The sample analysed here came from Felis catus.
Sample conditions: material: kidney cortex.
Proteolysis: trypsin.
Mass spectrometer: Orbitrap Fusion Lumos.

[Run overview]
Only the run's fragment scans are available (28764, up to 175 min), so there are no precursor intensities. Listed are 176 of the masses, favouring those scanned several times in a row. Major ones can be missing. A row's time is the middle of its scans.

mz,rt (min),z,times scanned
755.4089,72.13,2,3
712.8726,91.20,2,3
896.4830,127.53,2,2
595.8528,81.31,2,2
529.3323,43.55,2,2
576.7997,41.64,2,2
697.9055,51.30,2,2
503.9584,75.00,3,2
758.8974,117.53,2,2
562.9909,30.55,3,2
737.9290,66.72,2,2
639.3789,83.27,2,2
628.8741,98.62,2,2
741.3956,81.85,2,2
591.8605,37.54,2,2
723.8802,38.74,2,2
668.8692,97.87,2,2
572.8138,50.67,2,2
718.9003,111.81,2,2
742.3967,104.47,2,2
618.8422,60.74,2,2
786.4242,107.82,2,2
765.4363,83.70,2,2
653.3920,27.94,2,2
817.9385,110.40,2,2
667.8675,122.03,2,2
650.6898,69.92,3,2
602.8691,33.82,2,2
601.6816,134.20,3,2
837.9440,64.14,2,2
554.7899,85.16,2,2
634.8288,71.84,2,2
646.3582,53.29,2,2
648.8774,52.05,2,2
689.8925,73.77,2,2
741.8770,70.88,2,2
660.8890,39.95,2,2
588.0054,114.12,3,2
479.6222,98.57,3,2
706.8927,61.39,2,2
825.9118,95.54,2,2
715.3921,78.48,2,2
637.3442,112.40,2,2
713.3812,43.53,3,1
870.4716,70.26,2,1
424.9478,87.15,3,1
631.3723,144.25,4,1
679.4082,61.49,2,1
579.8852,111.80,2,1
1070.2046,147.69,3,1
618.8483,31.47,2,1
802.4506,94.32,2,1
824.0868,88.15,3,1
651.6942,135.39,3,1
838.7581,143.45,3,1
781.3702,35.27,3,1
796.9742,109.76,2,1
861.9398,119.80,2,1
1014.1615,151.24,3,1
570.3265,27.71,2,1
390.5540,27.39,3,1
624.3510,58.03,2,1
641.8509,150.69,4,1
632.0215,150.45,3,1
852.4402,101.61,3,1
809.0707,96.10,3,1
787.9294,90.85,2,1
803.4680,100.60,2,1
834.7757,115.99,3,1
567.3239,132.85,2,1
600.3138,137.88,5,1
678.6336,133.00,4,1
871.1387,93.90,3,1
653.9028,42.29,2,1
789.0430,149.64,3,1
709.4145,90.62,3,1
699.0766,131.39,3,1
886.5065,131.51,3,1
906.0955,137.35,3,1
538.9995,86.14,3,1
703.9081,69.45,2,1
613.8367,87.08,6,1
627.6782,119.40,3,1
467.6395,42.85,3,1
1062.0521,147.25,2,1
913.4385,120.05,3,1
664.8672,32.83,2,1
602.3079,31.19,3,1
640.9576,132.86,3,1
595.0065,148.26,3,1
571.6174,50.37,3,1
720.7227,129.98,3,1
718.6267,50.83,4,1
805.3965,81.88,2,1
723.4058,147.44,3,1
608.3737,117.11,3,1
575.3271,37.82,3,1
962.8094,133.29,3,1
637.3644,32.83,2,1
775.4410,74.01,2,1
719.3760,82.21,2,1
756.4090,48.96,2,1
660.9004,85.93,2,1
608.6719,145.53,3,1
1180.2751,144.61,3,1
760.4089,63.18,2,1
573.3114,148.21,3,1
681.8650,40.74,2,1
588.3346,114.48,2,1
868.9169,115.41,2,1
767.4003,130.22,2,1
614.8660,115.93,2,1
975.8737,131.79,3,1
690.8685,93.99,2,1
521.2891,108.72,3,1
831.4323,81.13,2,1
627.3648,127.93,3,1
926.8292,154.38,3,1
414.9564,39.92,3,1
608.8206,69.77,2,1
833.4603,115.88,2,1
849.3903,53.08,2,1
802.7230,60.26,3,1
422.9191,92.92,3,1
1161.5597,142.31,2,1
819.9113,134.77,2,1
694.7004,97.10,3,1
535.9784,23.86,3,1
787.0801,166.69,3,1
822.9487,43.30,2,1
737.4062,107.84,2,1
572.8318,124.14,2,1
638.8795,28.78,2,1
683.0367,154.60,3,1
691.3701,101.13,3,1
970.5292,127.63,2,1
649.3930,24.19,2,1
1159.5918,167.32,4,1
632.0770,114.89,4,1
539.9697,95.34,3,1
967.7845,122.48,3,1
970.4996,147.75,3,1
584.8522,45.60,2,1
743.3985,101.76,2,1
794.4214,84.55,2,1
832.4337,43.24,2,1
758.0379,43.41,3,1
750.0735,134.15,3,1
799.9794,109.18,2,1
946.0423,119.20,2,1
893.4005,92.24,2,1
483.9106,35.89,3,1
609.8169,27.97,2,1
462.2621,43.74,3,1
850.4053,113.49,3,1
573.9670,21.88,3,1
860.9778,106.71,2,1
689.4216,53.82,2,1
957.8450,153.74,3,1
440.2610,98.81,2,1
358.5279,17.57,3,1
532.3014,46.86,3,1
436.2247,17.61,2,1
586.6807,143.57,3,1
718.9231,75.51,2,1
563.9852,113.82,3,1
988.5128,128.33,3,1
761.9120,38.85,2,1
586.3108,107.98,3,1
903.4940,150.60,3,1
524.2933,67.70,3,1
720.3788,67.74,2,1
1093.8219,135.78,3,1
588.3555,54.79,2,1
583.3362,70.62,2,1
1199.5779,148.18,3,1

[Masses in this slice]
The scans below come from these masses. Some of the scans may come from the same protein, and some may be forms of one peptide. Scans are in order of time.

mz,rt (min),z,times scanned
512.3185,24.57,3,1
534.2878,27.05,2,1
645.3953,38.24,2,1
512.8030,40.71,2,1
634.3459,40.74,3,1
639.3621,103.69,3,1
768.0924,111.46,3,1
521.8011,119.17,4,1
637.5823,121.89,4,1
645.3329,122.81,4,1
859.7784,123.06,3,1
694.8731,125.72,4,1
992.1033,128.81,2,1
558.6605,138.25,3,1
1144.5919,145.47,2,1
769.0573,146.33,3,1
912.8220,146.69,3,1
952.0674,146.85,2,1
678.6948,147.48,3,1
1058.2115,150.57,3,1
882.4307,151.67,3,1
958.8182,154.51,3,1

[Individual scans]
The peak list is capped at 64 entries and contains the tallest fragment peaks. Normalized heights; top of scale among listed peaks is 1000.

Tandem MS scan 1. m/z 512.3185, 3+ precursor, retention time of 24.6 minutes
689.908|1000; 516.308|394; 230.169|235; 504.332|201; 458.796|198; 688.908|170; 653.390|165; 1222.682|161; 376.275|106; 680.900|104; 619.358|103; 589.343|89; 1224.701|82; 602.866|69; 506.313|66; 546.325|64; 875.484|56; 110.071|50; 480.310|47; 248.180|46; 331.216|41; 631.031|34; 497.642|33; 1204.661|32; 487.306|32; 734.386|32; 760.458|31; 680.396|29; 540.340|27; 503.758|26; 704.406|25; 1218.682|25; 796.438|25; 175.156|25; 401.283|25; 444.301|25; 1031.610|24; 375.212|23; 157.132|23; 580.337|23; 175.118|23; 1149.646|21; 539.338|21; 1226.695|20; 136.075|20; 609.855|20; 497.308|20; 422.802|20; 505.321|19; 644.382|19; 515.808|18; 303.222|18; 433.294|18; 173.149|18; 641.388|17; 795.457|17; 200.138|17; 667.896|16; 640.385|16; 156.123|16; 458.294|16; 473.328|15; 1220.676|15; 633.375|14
Candidate: (tmt)-TIK(tmt)DDQK(tmt)
How sure: confident
Fragment annotation:
m/z 230.169: cleaved tag
m/z 303.222: a(1)
m/z 331.216: b(1)
m/z 376.275: y(1)
m/z 401.283: b(3) 2+
m/z 444.301: b(2)
m/z 458.796: b(4) 2+
m/z 487.306: y(2)-NH3
m/z 504.332: y(2)
m/z 506.313: precursor-H2O 3+
m/z 516.308: b(5) 2+
m/z 546.325: y(5) 2+
m/z 580.337: b(6) 2+
m/z 602.866: y(6) 2+
m/z 619.358: y(3)
m/z 734.386: y(4)
m/z 1031.610: b(5)

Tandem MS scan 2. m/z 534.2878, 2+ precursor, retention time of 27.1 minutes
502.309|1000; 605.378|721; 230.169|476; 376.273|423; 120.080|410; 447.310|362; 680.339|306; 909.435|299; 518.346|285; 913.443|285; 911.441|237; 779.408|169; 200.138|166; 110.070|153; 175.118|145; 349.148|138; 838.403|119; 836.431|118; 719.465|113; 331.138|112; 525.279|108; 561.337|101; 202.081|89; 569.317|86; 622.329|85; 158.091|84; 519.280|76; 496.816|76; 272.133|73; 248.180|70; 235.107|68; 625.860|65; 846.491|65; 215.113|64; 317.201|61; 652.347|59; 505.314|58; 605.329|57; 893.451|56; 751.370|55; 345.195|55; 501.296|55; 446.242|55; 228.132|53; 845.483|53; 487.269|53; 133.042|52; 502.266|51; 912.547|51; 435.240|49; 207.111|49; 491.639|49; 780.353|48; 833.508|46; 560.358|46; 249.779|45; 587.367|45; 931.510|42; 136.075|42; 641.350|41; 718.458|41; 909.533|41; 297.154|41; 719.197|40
Candidate: (tmt)-SESFVGGR
How sure: confident
Fragment annotation:
m/z 120.080: immonium F
m/z 158.091: y(1)-NH3
m/z 175.118: y(1)
m/z 215.113: y(2)-NH3
m/z 230.169: cleaved tag
m/z 272.133: y(3)-NH3
m/z 317.201: b(1)
m/z 446.242: b(2)
m/z 525.279: precursor-H2O 2+
m/z 622.329: y(6)
m/z 652.347: a(4)
m/z 680.339: b(4)
m/z 751.370: y(7)
m/z 779.408: b(5)
m/z 836.431: b(6)
m/z 893.451: b(7)

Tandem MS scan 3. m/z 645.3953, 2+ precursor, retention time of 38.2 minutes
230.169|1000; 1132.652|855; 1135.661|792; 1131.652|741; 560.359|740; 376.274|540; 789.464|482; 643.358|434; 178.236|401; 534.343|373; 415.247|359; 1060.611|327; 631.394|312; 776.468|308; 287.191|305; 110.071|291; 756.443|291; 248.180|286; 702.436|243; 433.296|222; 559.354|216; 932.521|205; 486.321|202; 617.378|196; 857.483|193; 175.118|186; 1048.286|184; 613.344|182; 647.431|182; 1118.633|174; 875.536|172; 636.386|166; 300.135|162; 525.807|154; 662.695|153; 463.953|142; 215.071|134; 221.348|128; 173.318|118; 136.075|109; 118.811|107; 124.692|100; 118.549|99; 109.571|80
Candidate: (tmt)-GQVELTGK(tmt)
How sure: confident
Fragment annotation:
m/z 230.169: cleaved tag
m/z 287.191: b(1)
m/z 376.274: y(1)
m/z 415.247: b(2)
m/z 433.296: y(2)
m/z 486.321: a(3)
m/z 534.343: y(3)
m/z 636.386: precursor-H2O 2+
m/z 643.358: b(4)
m/z 647.431: y(4)
m/z 756.443: b(5)
m/z 776.468: y(5)
m/z 857.483: b(6)
m/z 875.536: y(6)

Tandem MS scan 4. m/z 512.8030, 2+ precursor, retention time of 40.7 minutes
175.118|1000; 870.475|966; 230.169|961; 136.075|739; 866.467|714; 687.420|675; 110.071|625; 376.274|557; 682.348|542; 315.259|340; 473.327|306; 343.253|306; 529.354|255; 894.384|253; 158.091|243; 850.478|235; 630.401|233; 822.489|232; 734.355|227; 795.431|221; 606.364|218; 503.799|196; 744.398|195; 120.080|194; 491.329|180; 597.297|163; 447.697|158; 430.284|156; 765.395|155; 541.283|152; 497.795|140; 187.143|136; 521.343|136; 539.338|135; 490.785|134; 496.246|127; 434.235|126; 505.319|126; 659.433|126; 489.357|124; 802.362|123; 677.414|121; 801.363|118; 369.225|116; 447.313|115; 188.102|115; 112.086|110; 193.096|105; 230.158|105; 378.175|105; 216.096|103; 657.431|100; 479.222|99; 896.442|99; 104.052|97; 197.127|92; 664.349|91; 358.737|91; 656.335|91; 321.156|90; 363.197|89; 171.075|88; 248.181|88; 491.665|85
Candidate: (tmt)-ISVTGYR
How sure: confident
Fragment annotation:
m/z 112.086: immonium R-NH3
m/z 136.075: immonium Y
m/z 158.091: y(1)-NH3
m/z 175.118: y(1)
m/z 230.169: cleaved tag
m/z 315.259: a(1)
m/z 321.156: y(2)-NH3
m/z 343.253: b(1)
m/z 378.175: y(3)-NH3
m/z 430.284: b(2)
m/z 479.222: y(4)-NH3
m/z 496.246: y(4)
m/z 503.799: precursor-H2O 2+
m/z 529.354: b(3)
m/z 630.401: b(4)
m/z 682.348: y(6)
m/z 687.420: b(5)
m/z 822.489: a(6)
m/z 850.478: b(6)

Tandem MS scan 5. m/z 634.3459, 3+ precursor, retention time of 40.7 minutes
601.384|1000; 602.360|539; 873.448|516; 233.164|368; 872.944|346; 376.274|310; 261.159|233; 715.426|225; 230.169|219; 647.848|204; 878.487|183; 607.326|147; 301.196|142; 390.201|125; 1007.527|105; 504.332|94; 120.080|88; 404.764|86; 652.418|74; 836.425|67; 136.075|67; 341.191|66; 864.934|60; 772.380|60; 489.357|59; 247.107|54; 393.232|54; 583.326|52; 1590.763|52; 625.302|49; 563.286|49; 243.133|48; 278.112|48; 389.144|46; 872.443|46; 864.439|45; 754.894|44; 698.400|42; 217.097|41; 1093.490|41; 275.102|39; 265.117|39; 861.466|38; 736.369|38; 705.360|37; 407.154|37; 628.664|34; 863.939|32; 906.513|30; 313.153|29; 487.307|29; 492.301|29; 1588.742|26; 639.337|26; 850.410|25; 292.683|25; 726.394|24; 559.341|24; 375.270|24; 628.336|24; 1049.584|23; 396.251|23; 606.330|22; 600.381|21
Candidate: (tmt)-YVDENQDRYIK(tmt)
How sure: confident
Fragment annotation:
m/z 136.075: immonium Y
m/z 230.169: cleaved tag
m/z 376.274: y(1)
m/z 393.232: b(1)
m/z 396.251: y(4)-NH3 2+
m/z 404.764: y(4) 2+
m/z 489.357: y(2)
m/z 492.301: b(2)
m/z 583.326: y(7) 2+
m/z 607.326: b(3)
m/z 625.302: b(8) 2+
m/z 628.336: precursor-H2O 3+
m/z 628.664: precursor-NH3 3+
m/z 639.337: y(8)-NH3 2+
m/z 647.848: y(8) 2+
m/z 652.418: y(3)
m/z 705.360: y(9) 2+
m/z 736.369: b(4)
m/z 754.894: y(10) 2+
m/z 850.410: b(5)
m/z 906.513: y(5)-NH3
m/z 1093.490: b(7)

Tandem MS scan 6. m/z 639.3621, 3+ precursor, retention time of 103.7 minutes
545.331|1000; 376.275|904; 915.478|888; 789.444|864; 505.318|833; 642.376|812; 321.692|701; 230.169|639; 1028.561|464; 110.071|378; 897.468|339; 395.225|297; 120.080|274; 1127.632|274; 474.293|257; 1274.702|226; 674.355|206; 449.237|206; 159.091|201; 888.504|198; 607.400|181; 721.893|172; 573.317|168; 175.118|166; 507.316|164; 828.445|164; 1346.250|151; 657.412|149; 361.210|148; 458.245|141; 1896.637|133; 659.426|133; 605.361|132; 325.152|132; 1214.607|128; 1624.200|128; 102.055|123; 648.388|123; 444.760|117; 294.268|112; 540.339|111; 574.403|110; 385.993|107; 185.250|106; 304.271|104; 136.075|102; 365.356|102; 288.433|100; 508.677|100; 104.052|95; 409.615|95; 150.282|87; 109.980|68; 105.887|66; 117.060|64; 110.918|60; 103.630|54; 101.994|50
Candidate: (tmt)-MIAPEGSLVFHEK(tmt)
How sure: confident
Fragment annotation:
m/z 102.055: immonium E
m/z 104.052: immonium M
m/z 110.071: immonium H
m/z 120.080: immonium F
m/z 230.169: cleaved tag
m/z 321.692: y(3) 2+
m/z 361.210: b(1)
m/z 376.275: y(1)
m/z 395.225: y(4) 2+
m/z 444.760: y(5) 2+
m/z 474.293: b(2)
m/z 505.318: y(2)
m/z 545.331: b(3)
m/z 642.376: b(4)
m/z 721.893: y(11) 2+
m/z 789.444: y(4)
m/z 828.445: b(6)
m/z 888.504: y(5)
m/z 897.468: b(7)-H2O
m/z 915.478: b(7)
m/z 1028.561: b(8)
m/z 1127.632: b(9)
m/z 1274.702: b(10)

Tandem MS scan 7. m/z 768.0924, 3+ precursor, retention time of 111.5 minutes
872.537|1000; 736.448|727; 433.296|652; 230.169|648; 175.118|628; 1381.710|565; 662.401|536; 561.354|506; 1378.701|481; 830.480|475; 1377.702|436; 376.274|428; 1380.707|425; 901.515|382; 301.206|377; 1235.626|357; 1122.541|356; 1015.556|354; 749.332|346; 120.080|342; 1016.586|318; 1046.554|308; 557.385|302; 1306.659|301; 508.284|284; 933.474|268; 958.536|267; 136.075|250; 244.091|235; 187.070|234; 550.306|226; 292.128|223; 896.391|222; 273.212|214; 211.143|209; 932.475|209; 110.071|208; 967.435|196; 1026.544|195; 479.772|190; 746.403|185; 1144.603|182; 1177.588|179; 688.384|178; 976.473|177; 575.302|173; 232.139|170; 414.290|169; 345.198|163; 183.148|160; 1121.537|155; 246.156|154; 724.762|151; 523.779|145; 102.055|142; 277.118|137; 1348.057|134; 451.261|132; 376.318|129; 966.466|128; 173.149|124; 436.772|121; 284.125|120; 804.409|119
Candidate: (tmt)-TLLTGDAGGEAAGSPLTQGK(tmt)
How sure: confident
Fragment annotation:
m/z 102.055: immonium E
m/z 230.169: cleaved tag
m/z 244.091: int. GDA
m/z 376.274: y(1)
m/z 433.296: y(2)
m/z 436.772: y(6) 2+
m/z 557.385: b(3)
m/z 561.354: y(3)
m/z 662.401: y(4)
m/z 830.480: b(6)
m/z 872.537: y(6)
m/z 901.515: b(7)
m/z 958.536: b(8)
m/z 1015.556: b(9)
m/z 1016.586: y(8)
m/z 1144.603: b(10)

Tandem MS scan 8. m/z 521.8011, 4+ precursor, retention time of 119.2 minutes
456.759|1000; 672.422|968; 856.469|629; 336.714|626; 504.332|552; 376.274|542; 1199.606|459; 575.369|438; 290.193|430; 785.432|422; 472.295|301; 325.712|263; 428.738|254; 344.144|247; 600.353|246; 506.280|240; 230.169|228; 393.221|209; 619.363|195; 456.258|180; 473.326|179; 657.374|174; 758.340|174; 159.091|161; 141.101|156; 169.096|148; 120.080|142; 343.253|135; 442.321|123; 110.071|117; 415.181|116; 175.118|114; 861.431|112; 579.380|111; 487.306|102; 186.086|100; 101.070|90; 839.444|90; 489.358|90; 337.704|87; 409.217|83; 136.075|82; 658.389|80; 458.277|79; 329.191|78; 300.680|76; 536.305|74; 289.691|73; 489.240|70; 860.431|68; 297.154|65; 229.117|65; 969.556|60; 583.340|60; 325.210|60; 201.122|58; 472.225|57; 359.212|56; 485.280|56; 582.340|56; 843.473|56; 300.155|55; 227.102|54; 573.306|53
Candidate: (tmt)-LEQGQAIDDLVPAQK(tmt) as its M+1 isotope
How sure: confident
Fragment annotation:
m/z 101.070: immonium Q
m/z 141.101: int. PA-CO
m/z 169.096: int. PA
m/z 186.086: int. QG
m/z 201.122: int. ID-CO
m/z 229.117: int. ID
m/z 230.169: cleaved tag
m/z 297.154: int. PAQ
m/z 300.155: int. AID
m/z 336.714: y(4) 2+
m/z 343.253: b(1)
m/z 344.144: int. IDD
m/z 376.274: y(1)
m/z 415.181: int. AIDD
m/z 472.295: b(2)
m/z 487.306: y(2)-NH3
m/z 504.332: y(2)
m/z 575.369: y(3)
m/z 582.340: b(3)-H2O
m/z 583.340: b(3)-H2O isotope
m/z 600.353: b(3)
m/z 657.374: b(4)
m/z 672.422: y(4)
m/z 785.432: b(5)
m/z 839.444: b(6)-NH3
m/z 856.469: b(6)
m/z 969.556: b(7)
m/z 1199.606: b(9)

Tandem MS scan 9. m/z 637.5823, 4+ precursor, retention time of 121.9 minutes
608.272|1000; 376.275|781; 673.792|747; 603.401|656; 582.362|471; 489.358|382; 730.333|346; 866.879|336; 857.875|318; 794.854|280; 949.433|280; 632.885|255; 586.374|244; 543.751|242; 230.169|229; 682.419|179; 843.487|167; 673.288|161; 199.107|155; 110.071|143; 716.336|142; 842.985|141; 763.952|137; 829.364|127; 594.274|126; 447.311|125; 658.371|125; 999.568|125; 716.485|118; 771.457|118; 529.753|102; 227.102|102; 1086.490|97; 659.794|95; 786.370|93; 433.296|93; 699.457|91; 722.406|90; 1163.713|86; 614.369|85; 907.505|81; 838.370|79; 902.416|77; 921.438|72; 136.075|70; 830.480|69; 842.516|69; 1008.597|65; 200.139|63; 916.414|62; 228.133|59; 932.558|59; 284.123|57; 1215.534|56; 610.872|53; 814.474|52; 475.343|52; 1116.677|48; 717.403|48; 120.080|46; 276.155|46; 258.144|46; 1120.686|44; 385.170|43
Candidate: TREGNDLYHEMIESGVINLK(tmt)
How sure: confident
Fragment annotation:
m/z 110.071: immonium H
m/z 136.075: immonium Y
m/z 200.139: int. IN-CO
m/z 228.133: int. IN
m/z 230.169: cleaved tag
m/z 376.275: y(1)
m/z 489.358: y(2)
m/z 543.751: b(9) 2+
m/z 586.374: y(3)-NH3
m/z 603.401: y(3)
m/z 608.272: b(10) 2+
m/z 658.371: y(10)-NH3 2+
m/z 673.288: b(6)
m/z 673.792: b(11) 2+
m/z 699.457: y(4)-NH3
m/z 716.485: y(4)
m/z 722.406: y(11)-H2O 2+
m/z 730.333: b(12) 2+
m/z 786.370: b(7)
m/z 794.854: b(13) 2+
m/z 829.364: b(14)-H2O 2+
m/z 838.370: b(14) 2+
m/z 857.875: b(15)-H2O 2+
m/z 866.879: b(15) 2+
m/z 916.414: b(16) 2+
m/z 921.438: a(8)
m/z 949.433: b(8)
m/z 1086.490: b(9)
m/z 1215.534: b(10)

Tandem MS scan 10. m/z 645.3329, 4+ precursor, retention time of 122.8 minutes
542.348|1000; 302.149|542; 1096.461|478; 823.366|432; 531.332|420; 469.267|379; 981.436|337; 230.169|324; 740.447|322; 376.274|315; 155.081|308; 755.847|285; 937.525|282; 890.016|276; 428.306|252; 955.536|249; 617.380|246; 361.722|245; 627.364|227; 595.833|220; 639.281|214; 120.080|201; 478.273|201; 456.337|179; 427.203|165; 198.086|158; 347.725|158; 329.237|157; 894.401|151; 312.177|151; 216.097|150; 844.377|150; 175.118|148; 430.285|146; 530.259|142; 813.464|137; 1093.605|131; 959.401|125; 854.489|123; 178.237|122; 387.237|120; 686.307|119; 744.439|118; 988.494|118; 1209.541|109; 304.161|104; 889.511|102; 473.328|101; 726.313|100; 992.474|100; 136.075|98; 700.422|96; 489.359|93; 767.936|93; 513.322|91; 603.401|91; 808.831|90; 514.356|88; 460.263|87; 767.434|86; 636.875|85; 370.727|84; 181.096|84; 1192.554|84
Candidate: (tmt)-VVNPTNTIPGFLN(deam)SAPSPDDRH
How sure: confident
Fragment annotation:
m/z 120.080: immonium F
m/z 155.081: int. PG
m/z 198.086: int. TN-H2O
m/z 216.097: int. TN
m/z 230.169: cleaved tag
m/z 302.149: int. PGF
m/z 312.177: y(2)
m/z 329.237: b(1)
m/z 427.203: y(3)
m/z 428.306: b(2)
m/z 514.356: a(3)
m/z 530.259: int. PGFLN(deam)
m/z 542.348: b(3)
m/z 639.281: y(5)
m/z 726.313: y(6)
m/z 740.447: b(5)
m/z 755.847: y(14) 2+
m/z 823.366: y(7)
m/z 854.489: b(6)
m/z 894.401: y(8)
m/z 937.525: b(7)-H2O
m/z 955.536: b(7)
m/z 981.436: y(9)
m/z 1096.461: y(10)
m/z 1209.541: y(11)

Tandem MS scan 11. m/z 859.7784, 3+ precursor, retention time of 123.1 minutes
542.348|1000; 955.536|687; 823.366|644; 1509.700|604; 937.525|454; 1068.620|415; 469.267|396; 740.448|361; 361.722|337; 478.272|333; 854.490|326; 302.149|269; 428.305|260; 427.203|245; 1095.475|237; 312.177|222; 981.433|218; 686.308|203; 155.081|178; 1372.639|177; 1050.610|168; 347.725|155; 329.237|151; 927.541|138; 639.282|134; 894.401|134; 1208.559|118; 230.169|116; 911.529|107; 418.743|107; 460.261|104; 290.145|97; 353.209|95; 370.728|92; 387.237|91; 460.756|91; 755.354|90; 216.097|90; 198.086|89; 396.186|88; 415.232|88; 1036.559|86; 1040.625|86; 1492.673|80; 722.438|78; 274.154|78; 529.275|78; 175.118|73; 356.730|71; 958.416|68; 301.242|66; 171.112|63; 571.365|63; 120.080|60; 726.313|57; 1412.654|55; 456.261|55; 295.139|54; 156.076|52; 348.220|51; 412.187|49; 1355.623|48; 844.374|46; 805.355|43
Compared with scan 10, the neutral mass is about 0.99 Da lighter. Shared peaks include that scan's b(7), y(2), y(3), y(5), y(6), y(7), y(8) and y(9). Shifted by that mass, divided by the ion's charge: that scan's y(10) to 1095.475, y(11) to 1208.559, y(14) 2+ to 755.354.
Candidate: (tmt)-VVNPTNTIPGFLNSAPSPDDRH
How sure: confident
Fragment annotation:
m/z 120.080: immonium F
m/z 155.081: int. PG
m/z 156.076: y(1)
m/z 198.086: int. TN-H2O
m/z 216.097: int. TN
m/z 230.169: cleaved tag
m/z 301.242: a(1)
m/z 302.149: int. PGF
m/z 312.177: y(2)
m/z 329.237: b(1)
m/z 412.187: y(7) 2+
m/z 415.232: int. IPGF
m/z 427.203: y(3)
m/z 428.305: b(2)
m/z 529.275: int. PGFLN
m/z 542.348: b(3)
m/z 639.282: y(5)
m/z 722.438: b(5)-H2O
m/z 726.313: y(6)
m/z 740.448: b(5)
m/z 755.354: y(14) 2+
m/z 805.355: y(7)-H2O
m/z 823.366: y(7)
m/z 854.490: b(6)
m/z 894.401: y(8)
m/z 927.541: a(7)
m/z 937.525: b(7)-H2O
m/z 955.536: b(7)
m/z 981.433: y(9)
m/z 1040.625: a(8)
m/z 1050.610: b(8)-H2O
m/z 1068.620: b(8)
m/z 1095.475: y(10)
m/z 1208.559: y(11)
m/z 1355.623: y(12)
m/z 1412.654: y(13)
m/z 1492.673: y(14)-NH3
m/z 1509.700: y(14)

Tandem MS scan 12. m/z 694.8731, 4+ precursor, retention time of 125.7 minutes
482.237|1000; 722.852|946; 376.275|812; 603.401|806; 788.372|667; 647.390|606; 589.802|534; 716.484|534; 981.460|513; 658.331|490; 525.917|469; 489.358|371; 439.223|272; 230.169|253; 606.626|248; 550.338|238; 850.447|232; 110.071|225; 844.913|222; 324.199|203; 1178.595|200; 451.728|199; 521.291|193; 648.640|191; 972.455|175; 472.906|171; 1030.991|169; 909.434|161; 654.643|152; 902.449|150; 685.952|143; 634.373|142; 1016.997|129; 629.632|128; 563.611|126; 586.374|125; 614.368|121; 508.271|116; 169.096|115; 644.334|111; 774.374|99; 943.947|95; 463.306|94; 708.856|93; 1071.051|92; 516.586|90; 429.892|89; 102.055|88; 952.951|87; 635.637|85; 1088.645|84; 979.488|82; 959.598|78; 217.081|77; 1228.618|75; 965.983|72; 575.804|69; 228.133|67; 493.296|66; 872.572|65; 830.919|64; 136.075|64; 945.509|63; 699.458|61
Relative to scan 9, this peptide measures about 229.16 Da heavier. Shared peaks include scan 9's y(1), y(2), y(3) and y(4). Moved by the same mass, divided by the ion's charge: that scan's b(6) to 902.449, b(8) to 1178.595, b(9) 2+ to 658.331, b(10) 2+ to 722.852, b(11) 2+ to 788.372.
Candidate: (tmt)-TREGNDLYHEMIESGVINLK(tmt)
How sure: confident
Fragment annotation:
m/z 102.055: immonium E
m/z 110.071: immonium H
m/z 136.075: immonium Y
m/z 217.081: int. ES
m/z 228.133: int. IN
m/z 230.169: cleaved tag
m/z 376.275: y(1)
m/z 439.223: b(9) 3+
m/z 451.728: b(6) 2+
m/z 482.237: b(10) 3+
m/z 489.358: y(2)
m/z 508.271: b(7) 2+
m/z 525.917: b(11) 3+
m/z 563.611: b(12) 3+
m/z 586.374: y(3)-NH3
m/z 589.802: b(8) 2+
m/z 603.401: y(3)
m/z 606.626: b(13) 3+
m/z 635.637: b(14) 3+
m/z 654.643: b(15) 3+
m/z 658.331: b(9) 2+
m/z 699.458: y(4)-NH3
m/z 716.484: y(4)
m/z 722.852: b(10) 2+
m/z 788.372: b(11) 2+
m/z 844.913: b(12) 2+
m/z 872.572: y(6)
m/z 902.449: b(6)
m/z 909.434: b(13) 2+
m/z 943.947: b(14)-H2O 2+
m/z 952.951: b(14) 2+
m/z 959.598: y(7)
m/z 972.455: b(15)-H2O 2+
m/z 981.460: b(15) 2+
m/z 1030.991: b(16) 2+
m/z 1088.645: y(8)
m/z 1178.595: b(8)

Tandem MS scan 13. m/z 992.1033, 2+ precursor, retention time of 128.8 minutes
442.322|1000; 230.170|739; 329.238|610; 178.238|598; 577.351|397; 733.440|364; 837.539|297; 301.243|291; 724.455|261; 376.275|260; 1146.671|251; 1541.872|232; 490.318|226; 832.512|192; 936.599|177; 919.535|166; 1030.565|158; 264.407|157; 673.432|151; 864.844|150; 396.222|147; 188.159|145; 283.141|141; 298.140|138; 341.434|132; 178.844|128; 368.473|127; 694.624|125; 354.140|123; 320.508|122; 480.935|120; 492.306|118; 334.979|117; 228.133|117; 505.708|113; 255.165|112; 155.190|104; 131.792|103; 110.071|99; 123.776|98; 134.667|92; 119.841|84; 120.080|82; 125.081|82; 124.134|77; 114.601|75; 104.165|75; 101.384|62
Candidate: (tmt)-VLPNAIVQSVGVSGGK(tmt)
How sure: confident
Fragment annotation:
m/z 228.133: int. VQ
m/z 230.170: cleaved tag
m/z 283.141: int. PNA
m/z 301.243: a(1)
m/z 329.238: b(1)
m/z 376.275: y(1)
m/z 396.222: int. LPNA
m/z 442.322: b(2)
m/z 490.318: y(3)
m/z 577.351: y(4)
m/z 724.455: b(5)
m/z 733.440: y(6)
m/z 832.512: y(7)
m/z 837.539: b(6)
m/z 919.535: y(8)
m/z 936.599: b(7)
m/z 1030.565: y(9)-NH3
m/z 1146.671: y(10)
m/z 1541.872: y(14)

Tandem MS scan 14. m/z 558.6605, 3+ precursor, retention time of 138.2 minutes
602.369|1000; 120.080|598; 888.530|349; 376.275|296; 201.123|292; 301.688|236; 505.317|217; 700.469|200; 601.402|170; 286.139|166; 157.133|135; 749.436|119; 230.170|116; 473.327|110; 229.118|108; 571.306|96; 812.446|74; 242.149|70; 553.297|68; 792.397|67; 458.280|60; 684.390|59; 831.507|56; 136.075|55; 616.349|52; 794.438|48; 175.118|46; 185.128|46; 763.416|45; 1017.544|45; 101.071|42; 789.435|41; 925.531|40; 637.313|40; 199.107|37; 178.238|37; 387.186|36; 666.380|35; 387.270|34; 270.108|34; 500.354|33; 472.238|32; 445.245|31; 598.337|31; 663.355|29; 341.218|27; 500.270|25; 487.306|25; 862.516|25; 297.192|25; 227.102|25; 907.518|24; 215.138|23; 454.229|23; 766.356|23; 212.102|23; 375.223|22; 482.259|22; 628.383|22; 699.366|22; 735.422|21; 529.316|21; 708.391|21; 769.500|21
Candidate: ALGTEVIQLFPEK(tmt)
How sure: confident
Fragment annotation:
m/z 101.071: immonium Q
m/z 120.080: immonium F
m/z 157.133: a(2)
m/z 185.128: b(2)
m/z 199.107: int. PE-CO
m/z 201.123: int. EV-CO
m/z 227.102: int. PE
m/z 229.118: int. EV
m/z 230.170: cleaved tag
m/z 242.149: b(3)
m/z 301.688: y(3) 2+
m/z 341.218: int. VIQ
m/z 375.223: y(4) 2+
m/z 376.275: y(1)
m/z 387.186: int. GTEV
m/z 454.229: b(5)-H2O
m/z 472.238: b(5)
m/z 487.306: y(2)-H2O
m/z 505.317: y(2)
m/z 553.297: b(6)-H2O
m/z 571.306: b(6)
m/z 602.369: y(3)
m/z 684.390: b(7)
m/z 749.436: y(4)
m/z 794.438: b(8)-H2O
m/z 812.446: b(8)
m/z 862.516: y(5)
m/z 907.518: b(9)-H2O
m/z 925.531: b(9)

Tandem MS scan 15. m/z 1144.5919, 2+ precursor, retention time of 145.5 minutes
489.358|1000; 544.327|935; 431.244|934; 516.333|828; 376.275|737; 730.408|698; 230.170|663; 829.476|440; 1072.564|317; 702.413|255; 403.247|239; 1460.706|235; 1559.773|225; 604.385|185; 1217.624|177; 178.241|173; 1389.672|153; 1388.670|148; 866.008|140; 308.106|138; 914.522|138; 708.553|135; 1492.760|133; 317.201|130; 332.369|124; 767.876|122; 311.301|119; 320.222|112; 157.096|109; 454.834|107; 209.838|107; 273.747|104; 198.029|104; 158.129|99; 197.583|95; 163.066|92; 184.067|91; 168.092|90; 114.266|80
Candidate: (tmt)-SNIWVAGDAAC(cam)FYDIK(tmt)
How sure: confident
Fragment annotation:
m/z 230.170: cleaved tag
m/z 308.106: int. C(cam)F
m/z 317.201: b(1)
m/z 376.275: y(1)
m/z 403.247: a(2)
m/z 431.244: b(2)
m/z 489.358: y(2)
m/z 516.333: a(3)
m/z 544.327: b(3)
m/z 604.385: y(3)
m/z 702.413: a(4)
m/z 730.408: b(4)
m/z 829.476: b(5)
m/z 914.522: y(5)
m/z 1072.564: b(8)
m/z 1388.670: y(10)
m/z 1389.672: y(10) isotope

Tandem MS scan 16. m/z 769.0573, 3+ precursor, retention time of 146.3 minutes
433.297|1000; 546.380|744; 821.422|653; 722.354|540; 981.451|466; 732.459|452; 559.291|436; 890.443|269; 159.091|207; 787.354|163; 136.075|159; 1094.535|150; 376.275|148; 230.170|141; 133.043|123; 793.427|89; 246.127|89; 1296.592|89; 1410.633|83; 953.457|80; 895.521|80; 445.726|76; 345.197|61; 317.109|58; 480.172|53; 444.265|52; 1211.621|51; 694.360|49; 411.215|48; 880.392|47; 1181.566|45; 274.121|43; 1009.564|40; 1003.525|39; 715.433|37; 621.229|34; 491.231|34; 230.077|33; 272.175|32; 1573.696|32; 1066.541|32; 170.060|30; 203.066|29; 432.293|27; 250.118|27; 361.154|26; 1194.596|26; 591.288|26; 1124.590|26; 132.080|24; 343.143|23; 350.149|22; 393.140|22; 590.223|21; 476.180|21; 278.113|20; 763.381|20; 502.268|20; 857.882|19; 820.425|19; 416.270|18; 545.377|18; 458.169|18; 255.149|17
Candidate: (tmt)-DVDYVC(cam)ISDNYWLGK(tmt)
How sure: confident
Fragment annotation:
m/z 133.043: immonium C(cam)
m/z 136.075: immonium Y
m/z 159.091: immonium W
m/z 203.066: int. SD
m/z 230.077: int. DN
m/z 230.170: cleaved tag
m/z 246.127: int. C(cam)I-CO
m/z 250.118: int. NY-CO
m/z 274.121: int. C(cam)I
m/z 278.113: int. NY
m/z 317.109: int. SDN
m/z 343.143: int. C(cam)IS-H2O
m/z 345.197: b(1)
m/z 350.149: int. YW
m/z 361.154: int. C(cam)IS
m/z 376.275: y(1)
m/z 393.140: int. DNY
m/z 416.270: a(2)
m/z 433.297: y(2)
m/z 444.265: b(2)
m/z 476.180: int. C(cam)ISD
m/z 480.172: int. SDNY
m/z 546.380: y(3)
m/z 559.291: b(3)
m/z 694.360: a(4)
m/z 715.433: y(4)-NH3
m/z 722.354: b(4)
m/z 732.459: y(4)
m/z 763.381: precursor-NH3 3+
m/z 793.427: a(5)
m/z 821.422: b(5)
m/z 895.521: y(5)
m/z 953.457: a(6)
m/z 981.451: b(6)
m/z 1009.564: y(6)
m/z 1066.541: a(7)
m/z 1094.535: b(7)
m/z 1124.590: y(7)
m/z 1181.566: b(8)
m/z 1194.596: y(8)-NH3
m/z 1211.621: y(8)
m/z 1296.592: b(9)
m/z 1410.633: b(10)
m/z 1573.696: b(11)

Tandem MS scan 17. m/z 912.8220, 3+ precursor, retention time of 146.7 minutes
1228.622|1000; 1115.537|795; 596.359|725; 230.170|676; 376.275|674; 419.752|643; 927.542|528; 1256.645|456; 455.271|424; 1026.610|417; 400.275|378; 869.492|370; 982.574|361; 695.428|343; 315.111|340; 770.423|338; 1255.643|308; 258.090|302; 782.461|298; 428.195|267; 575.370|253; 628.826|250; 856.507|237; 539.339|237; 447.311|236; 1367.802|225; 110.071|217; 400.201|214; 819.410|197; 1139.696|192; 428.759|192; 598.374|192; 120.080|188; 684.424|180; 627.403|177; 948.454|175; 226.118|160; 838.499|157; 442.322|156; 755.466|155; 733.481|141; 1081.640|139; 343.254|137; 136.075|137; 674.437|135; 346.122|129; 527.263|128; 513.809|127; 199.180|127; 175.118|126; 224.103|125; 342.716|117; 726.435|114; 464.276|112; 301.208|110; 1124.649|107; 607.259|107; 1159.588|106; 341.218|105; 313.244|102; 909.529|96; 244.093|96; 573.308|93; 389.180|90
Candidate: (tmt)-AVPTGDTEDLPC(cam)GLVLSSVGYK(tmt)
How sure: confident
Fragment annotation:
m/z 136.075: immonium Y
m/z 230.170: cleaved tag
m/z 301.208: b(1)
m/z 315.111: int. PC(cam)G
m/z 346.122: int. DTE
m/z 376.275: y(1)
m/z 400.275: b(2)
m/z 428.195: int. LPC(cam)G
m/z 527.263: int. PC(cam)GLV
m/z 539.339: y(2)
m/z 596.359: y(3)
m/z 598.374: b(4)
m/z 695.428: y(4)
m/z 770.423: b(6)
m/z 782.461: y(5)
m/z 869.492: y(6)
m/z 982.574: y(7)
m/z 1081.640: y(8)
m/z 1115.537: b(9)
m/z 1228.622: b(10)

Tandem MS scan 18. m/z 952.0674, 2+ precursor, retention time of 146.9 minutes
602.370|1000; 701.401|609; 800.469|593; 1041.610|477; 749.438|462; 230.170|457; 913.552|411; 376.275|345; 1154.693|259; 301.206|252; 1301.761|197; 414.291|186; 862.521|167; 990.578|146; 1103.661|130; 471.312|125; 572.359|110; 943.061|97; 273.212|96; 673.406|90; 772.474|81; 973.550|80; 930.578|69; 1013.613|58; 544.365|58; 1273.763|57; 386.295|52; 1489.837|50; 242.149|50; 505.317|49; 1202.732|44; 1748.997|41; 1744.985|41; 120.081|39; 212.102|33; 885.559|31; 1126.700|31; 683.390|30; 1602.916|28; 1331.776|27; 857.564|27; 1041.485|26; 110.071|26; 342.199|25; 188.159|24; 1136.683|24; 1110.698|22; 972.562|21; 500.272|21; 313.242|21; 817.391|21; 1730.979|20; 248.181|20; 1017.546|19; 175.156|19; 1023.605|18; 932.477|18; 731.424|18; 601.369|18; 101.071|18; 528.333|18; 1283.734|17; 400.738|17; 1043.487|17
Compared with scan 14, the neutral mass is about 229.16 Da heavier. Shared peaks include scan 14's y(1), y(2), y(3), y(4) and y(5). Shifted by that mass: scan 14's b(2) to 414.291, b(3) to 471.312, b(5) to 701.401, b(6) to 800.469, b(7) to 913.552.
Candidate: (tmt)-ALGTEVIQLFPEK(tmt)
How sure: confident
Fragment annotation:
m/z 101.071: immonium Q
m/z 120.081: immonium F
m/z 230.170: cleaved tag
m/z 242.149: int. IQ
m/z 273.212: a(1)
m/z 301.206: b(1)
m/z 342.199: int. EVI
m/z 376.275: y(1)
m/z 386.295: a(2)
m/z 414.291: b(2)
m/z 471.312: b(3)
m/z 505.317: y(2)
m/z 544.365: a(4)
m/z 572.359: b(4)
m/z 602.370: y(3)
m/z 673.406: a(5)
m/z 683.390: b(5)-H2O
m/z 701.401: b(5)
m/z 731.424: y(4)-H2O
m/z 749.438: y(4)
m/z 772.474: a(6)
m/z 800.469: b(6)
m/z 862.521: y(5)
m/z 885.559: a(7)
m/z 913.552: b(7)
m/z 943.061: precursor-H2O 2+
m/z 972.562: y(6)-H2O
m/z 973.550: y(6)-NH3
m/z 990.578: y(6)
m/z 1013.613: a(8)
m/z 1023.605: b(8)-H2O
m/z 1041.610: b(8)
m/z 1103.661: y(7)
m/z 1126.700: a(9)
m/z 1136.683: b(9)-H2O
m/z 1154.693: b(9)
m/z 1202.732: y(8)
m/z 1273.763: a(10)
m/z 1301.761: b(10)
m/z 1331.776: y(9)
m/z 1489.837: y(11)
m/z 1602.916: y(12)

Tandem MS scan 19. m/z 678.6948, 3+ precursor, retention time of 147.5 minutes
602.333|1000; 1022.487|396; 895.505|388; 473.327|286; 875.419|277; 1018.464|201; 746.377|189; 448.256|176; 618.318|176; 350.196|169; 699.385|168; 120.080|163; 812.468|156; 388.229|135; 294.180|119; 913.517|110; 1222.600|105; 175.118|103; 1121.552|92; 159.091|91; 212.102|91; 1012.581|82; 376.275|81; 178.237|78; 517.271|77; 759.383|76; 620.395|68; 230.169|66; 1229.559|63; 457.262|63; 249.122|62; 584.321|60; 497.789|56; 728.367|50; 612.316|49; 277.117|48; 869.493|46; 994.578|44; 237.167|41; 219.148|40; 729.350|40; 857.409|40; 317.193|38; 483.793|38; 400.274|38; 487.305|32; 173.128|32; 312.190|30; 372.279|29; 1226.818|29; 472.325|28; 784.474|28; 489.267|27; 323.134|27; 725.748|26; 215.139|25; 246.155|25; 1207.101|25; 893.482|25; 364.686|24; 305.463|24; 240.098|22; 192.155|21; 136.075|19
Candidate: (tmt)-GISDPLTVFEQTEAAAR
How sure: confident
Fragment annotation:
m/z 120.080: immonium F
m/z 175.118: y(1)
m/z 215.139: int. LT
m/z 230.169: cleaved tag
m/z 246.155: y(2)
m/z 249.122: int. FE-CO
m/z 277.117: int. FE
m/z 294.180: int. PLT-H2O
m/z 312.190: int. PLT
m/z 317.193: y(3)
m/z 364.686: y(7)-H2O 2+
m/z 372.279: a(2)
m/z 388.229: y(4)
m/z 400.274: b(2)
m/z 487.305: b(3)
m/z 517.271: y(5)
m/z 584.321: b(4)-H2O
m/z 602.333: b(4)
m/z 618.318: y(6)
m/z 699.385: b(5)
m/z 728.367: y(7)-H2O
m/z 729.350: y(7)-NH3
m/z 746.377: y(7)
m/z 784.474: a(6)
m/z 812.468: b(6)
m/z 857.409: y(8)-H2O
m/z 875.419: y(8)
m/z 895.505: b(7)-H2O
m/z 913.517: b(7)
m/z 994.578: b(8)-H2O
m/z 1012.581: b(8)
m/z 1022.487: y(9)
m/z 1121.552: y(10)
m/z 1222.600: y(11)

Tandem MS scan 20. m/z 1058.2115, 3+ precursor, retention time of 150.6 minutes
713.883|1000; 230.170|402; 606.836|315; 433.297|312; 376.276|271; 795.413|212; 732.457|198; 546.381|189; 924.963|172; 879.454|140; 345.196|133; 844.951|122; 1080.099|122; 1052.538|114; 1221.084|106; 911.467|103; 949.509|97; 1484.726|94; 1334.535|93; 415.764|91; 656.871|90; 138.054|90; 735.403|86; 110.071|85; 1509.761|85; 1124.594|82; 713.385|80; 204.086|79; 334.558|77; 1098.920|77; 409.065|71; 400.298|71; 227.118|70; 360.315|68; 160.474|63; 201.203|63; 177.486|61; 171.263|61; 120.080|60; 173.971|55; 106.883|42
Relative to scan 16, this peptide measures about 867.46 Da heavier. Recurring here: scan 16's b(1), y(1), y(2), y(3), y(4) and y(7).
Candidate: (tmt)-DTFFK(tmt)DVDYVC(cam)ISDNYWLGK(tmt)
How sure: confident
Fragment annotation:
m/z 120.080: immonium F
m/z 230.170: cleaved tag
m/z 345.196: b(1)
m/z 376.276: y(1)
m/z 433.297: y(2)
m/z 546.381: y(3)
m/z 606.836: b(6) 2+
m/z 713.883: b(8) 2+
m/z 732.457: y(4)
m/z 795.413: b(9) 2+
m/z 844.951: b(10) 2+
m/z 924.963: b(11) 2+
m/z 1052.538: precursor-NH3 3+
m/z 1124.594: y(7)
m/z 1221.084: b(16) 2+
m/z 1484.726: y(10)

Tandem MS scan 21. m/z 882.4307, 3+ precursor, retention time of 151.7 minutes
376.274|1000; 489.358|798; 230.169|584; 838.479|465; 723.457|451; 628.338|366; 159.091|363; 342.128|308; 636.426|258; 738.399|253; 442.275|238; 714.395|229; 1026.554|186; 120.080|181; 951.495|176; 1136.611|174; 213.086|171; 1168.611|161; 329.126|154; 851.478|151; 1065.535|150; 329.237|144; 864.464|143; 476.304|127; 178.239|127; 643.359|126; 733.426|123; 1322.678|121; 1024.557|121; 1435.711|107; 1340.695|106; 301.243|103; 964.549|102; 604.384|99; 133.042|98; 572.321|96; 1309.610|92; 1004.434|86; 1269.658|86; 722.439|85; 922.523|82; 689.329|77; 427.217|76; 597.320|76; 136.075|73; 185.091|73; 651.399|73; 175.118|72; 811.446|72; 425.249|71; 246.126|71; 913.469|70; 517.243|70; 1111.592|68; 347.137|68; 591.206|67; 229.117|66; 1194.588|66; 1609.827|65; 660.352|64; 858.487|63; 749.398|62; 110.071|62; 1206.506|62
Candidate: VSC(cam)LGVTDDGMAVATGSWDSFLK(tmt)
How sure: confident
Fragment annotation:
m/z 120.080: immonium F
m/z 133.042: immonium C(cam)
m/z 159.091: immonium W
m/z 230.169: cleaved tag
m/z 329.126: b(3)-H2O
m/z 347.137: b(3)
m/z 376.274: y(1)
m/z 489.358: y(2)
m/z 517.243: b(5)
m/z 636.426: y(3)
m/z 723.457: y(4)
m/z 838.479: y(5)
m/z 1004.434: b(10)
m/z 1024.557: y(6)
m/z 1111.592: y(7)
m/z 1168.611: y(8)
m/z 1206.506: b(12)
m/z 1269.658: y(9)
m/z 1322.678: y(10)-H2O
m/z 1340.695: y(10)

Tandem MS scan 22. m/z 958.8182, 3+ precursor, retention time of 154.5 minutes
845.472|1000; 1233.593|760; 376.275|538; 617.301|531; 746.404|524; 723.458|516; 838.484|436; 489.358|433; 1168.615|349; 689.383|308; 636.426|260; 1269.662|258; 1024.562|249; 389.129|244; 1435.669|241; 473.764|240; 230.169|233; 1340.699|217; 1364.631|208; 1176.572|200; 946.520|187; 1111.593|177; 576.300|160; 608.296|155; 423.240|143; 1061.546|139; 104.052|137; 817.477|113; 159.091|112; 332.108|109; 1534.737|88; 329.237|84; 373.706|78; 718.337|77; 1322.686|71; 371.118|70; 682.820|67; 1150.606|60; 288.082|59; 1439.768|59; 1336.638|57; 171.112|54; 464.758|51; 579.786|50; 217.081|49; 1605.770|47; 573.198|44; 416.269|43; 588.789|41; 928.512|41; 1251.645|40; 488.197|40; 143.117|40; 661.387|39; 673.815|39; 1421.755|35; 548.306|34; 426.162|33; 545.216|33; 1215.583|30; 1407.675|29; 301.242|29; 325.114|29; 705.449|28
Compared with scan 21, the neutral mass is about 229.16 Da heavier. The peaks in common include scan 21's y(3), y(4), y(5), y(6), y(7), y(8), y(9) and y(10). Shifted by that mass: that scan's b(3) to 576.300, b(5) to 746.404, b(10) to 1233.593, b(12) to 1435.669.
Candidate: (tmt)-VSC(cam)LGVTDDGMAVATGSWDSFLK(tmt)
How sure: confident
Fragment annotation:
m/z 104.052: immonium M
m/z 143.117: int. LG-CO
m/z 159.091: immonium W
m/z 171.112: int. LG
m/z 217.081: int. TD
m/z 230.169: cleaved tag
m/z 288.082: int. DDG
m/z 301.242: a(1)
m/z 329.237: b(1)
m/z 332.108: int. TDD
m/z 376.275: y(1)
m/z 389.129: int. TDDG
m/z 416.269: b(2)
m/z 489.358: y(2)
m/z 548.306: a(3)
m/z 576.300: b(3)
m/z 636.426: y(3)
m/z 661.387: a(4)
m/z 689.383: b(4)
m/z 705.449: y(4)-H2O
m/z 723.458: y(4)
m/z 746.404: b(5)
m/z 817.477: a(6)
m/z 838.484: y(5)
m/z 845.472: b(6)
m/z 928.512: b(7)-H2O
m/z 946.520: b(7)
m/z 1024.562: y(6)
m/z 1061.546: b(8)
m/z 1111.593: y(7)
m/z 1150.606: y(8)-H2O
m/z 1168.615: y(8)
m/z 1176.572: b(9)
m/z 1215.583: b(10)-H2O
m/z 1233.593: b(10)
m/z 1251.645: y(9)-H2O
m/z 1269.662: y(9)
m/z 1322.686: y(10)-H2O
m/z 1336.638: a(11)
m/z 1340.699: y(10)
m/z 1364.631: b(11)
m/z 1407.675: a(12)
m/z 1421.755: y(11)-H2O
m/z 1435.669: b(12)
m/z 1439.768: y(11)
m/z 1534.737: b(13)
m/z 1605.770: b(14)

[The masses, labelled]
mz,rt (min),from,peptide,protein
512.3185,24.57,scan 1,(tmt)-TIK(tmt)DDQK(tmt),AIFM1
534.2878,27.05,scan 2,(tmt)-SESFVGGR,ALDH5A1
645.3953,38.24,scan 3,(tmt)-GQVELTGK(tmt),AGPS
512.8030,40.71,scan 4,(tmt)-ISVTGYR,Prealbumin-like fold domain-containing protein (A0ABI7XG29)
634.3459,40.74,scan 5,(tmt)-YVDENQDRYIK(tmt),CNDP2
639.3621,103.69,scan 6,(tmt)-MIAPEGSLVFHEK(tmt),PITPNB
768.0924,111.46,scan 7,(tmt)-TLLTGDAGGEAAGSPLTQGK(tmt),MPRIP
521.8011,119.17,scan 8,(tmt)-LEQGQAIDDLVPAQK(tmt) as its M+1 isotope,CKB
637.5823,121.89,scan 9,TREGNDLYHEMIESGVINLK(tmt),ATP5F1B
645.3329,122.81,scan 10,(tmt)-VVNPTNTIPGFLN(deam)SAPSPDDRH,SERPINA4
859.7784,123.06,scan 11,(tmt)-VVNPTNTIPGFLNSAPSPDDRH,SERPINA4
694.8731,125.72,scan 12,(tmt)-TREGNDLYHEMIESGVINLK(tmt),ATP5F1B
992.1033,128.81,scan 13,(tmt)-VLPNAIVQSVGVSGGK(tmt),AIFM1
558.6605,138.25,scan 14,ALGTEVIQLFPEK(tmt),AIFM1
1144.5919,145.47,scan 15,(tmt)-SNIWVAGDAAC(cam)FYDIK(tmt),AIFM1
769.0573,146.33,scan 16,(tmt)-DVDYVC(cam)ISDNYWLGK(tmt),CNDP2
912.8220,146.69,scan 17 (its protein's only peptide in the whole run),(tmt)-AVPTGDTEDLPC(cam)GLVLSSVGYK(tmt),FDXR (rests on one peptide)
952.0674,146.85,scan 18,(tmt)-ALGTEVIQLFPEK(tmt),AIFM1
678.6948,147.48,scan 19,(tmt)-GISDPLTVFEQTEAAAR,AGPS
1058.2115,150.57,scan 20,(tmt)-DTFFK(tmt)DVDYVC(cam)ISDNYWLGK(tmt),CNDP2
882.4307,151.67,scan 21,VSC(cam)LGVTDDGMAVATGSWDSFLK(tmt),GNB1
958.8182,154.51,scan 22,(tmt)-VSC(cam)LGVTDDGMAVATGSWDSFLK(tmt),GNB1

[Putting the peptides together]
- Scans 1, 13, 14, 15 and 18: 4 peptides of Apoptosis inducing factor mitochondria associated 1 (AIFM1, A0ABI7W2A8). These scans cover residues 104-110, 342-354, 380-395 and 448-463 of its 630 residues.
- Scans 3 and 19: 2 peptides of Alkylglycerone-phosphate synthase (AGPS, A0ABI7ZJI6). These scans cover residues 166-173 and 644-660 of its 715 residues.
- Scans 5, 16 and 20: 3 peptides of Cytosolic non-specific dipeptidase (CNDP2, A0ABI7X4T6). These scans cover residues 10-20 and 182-201 of its 475 residues.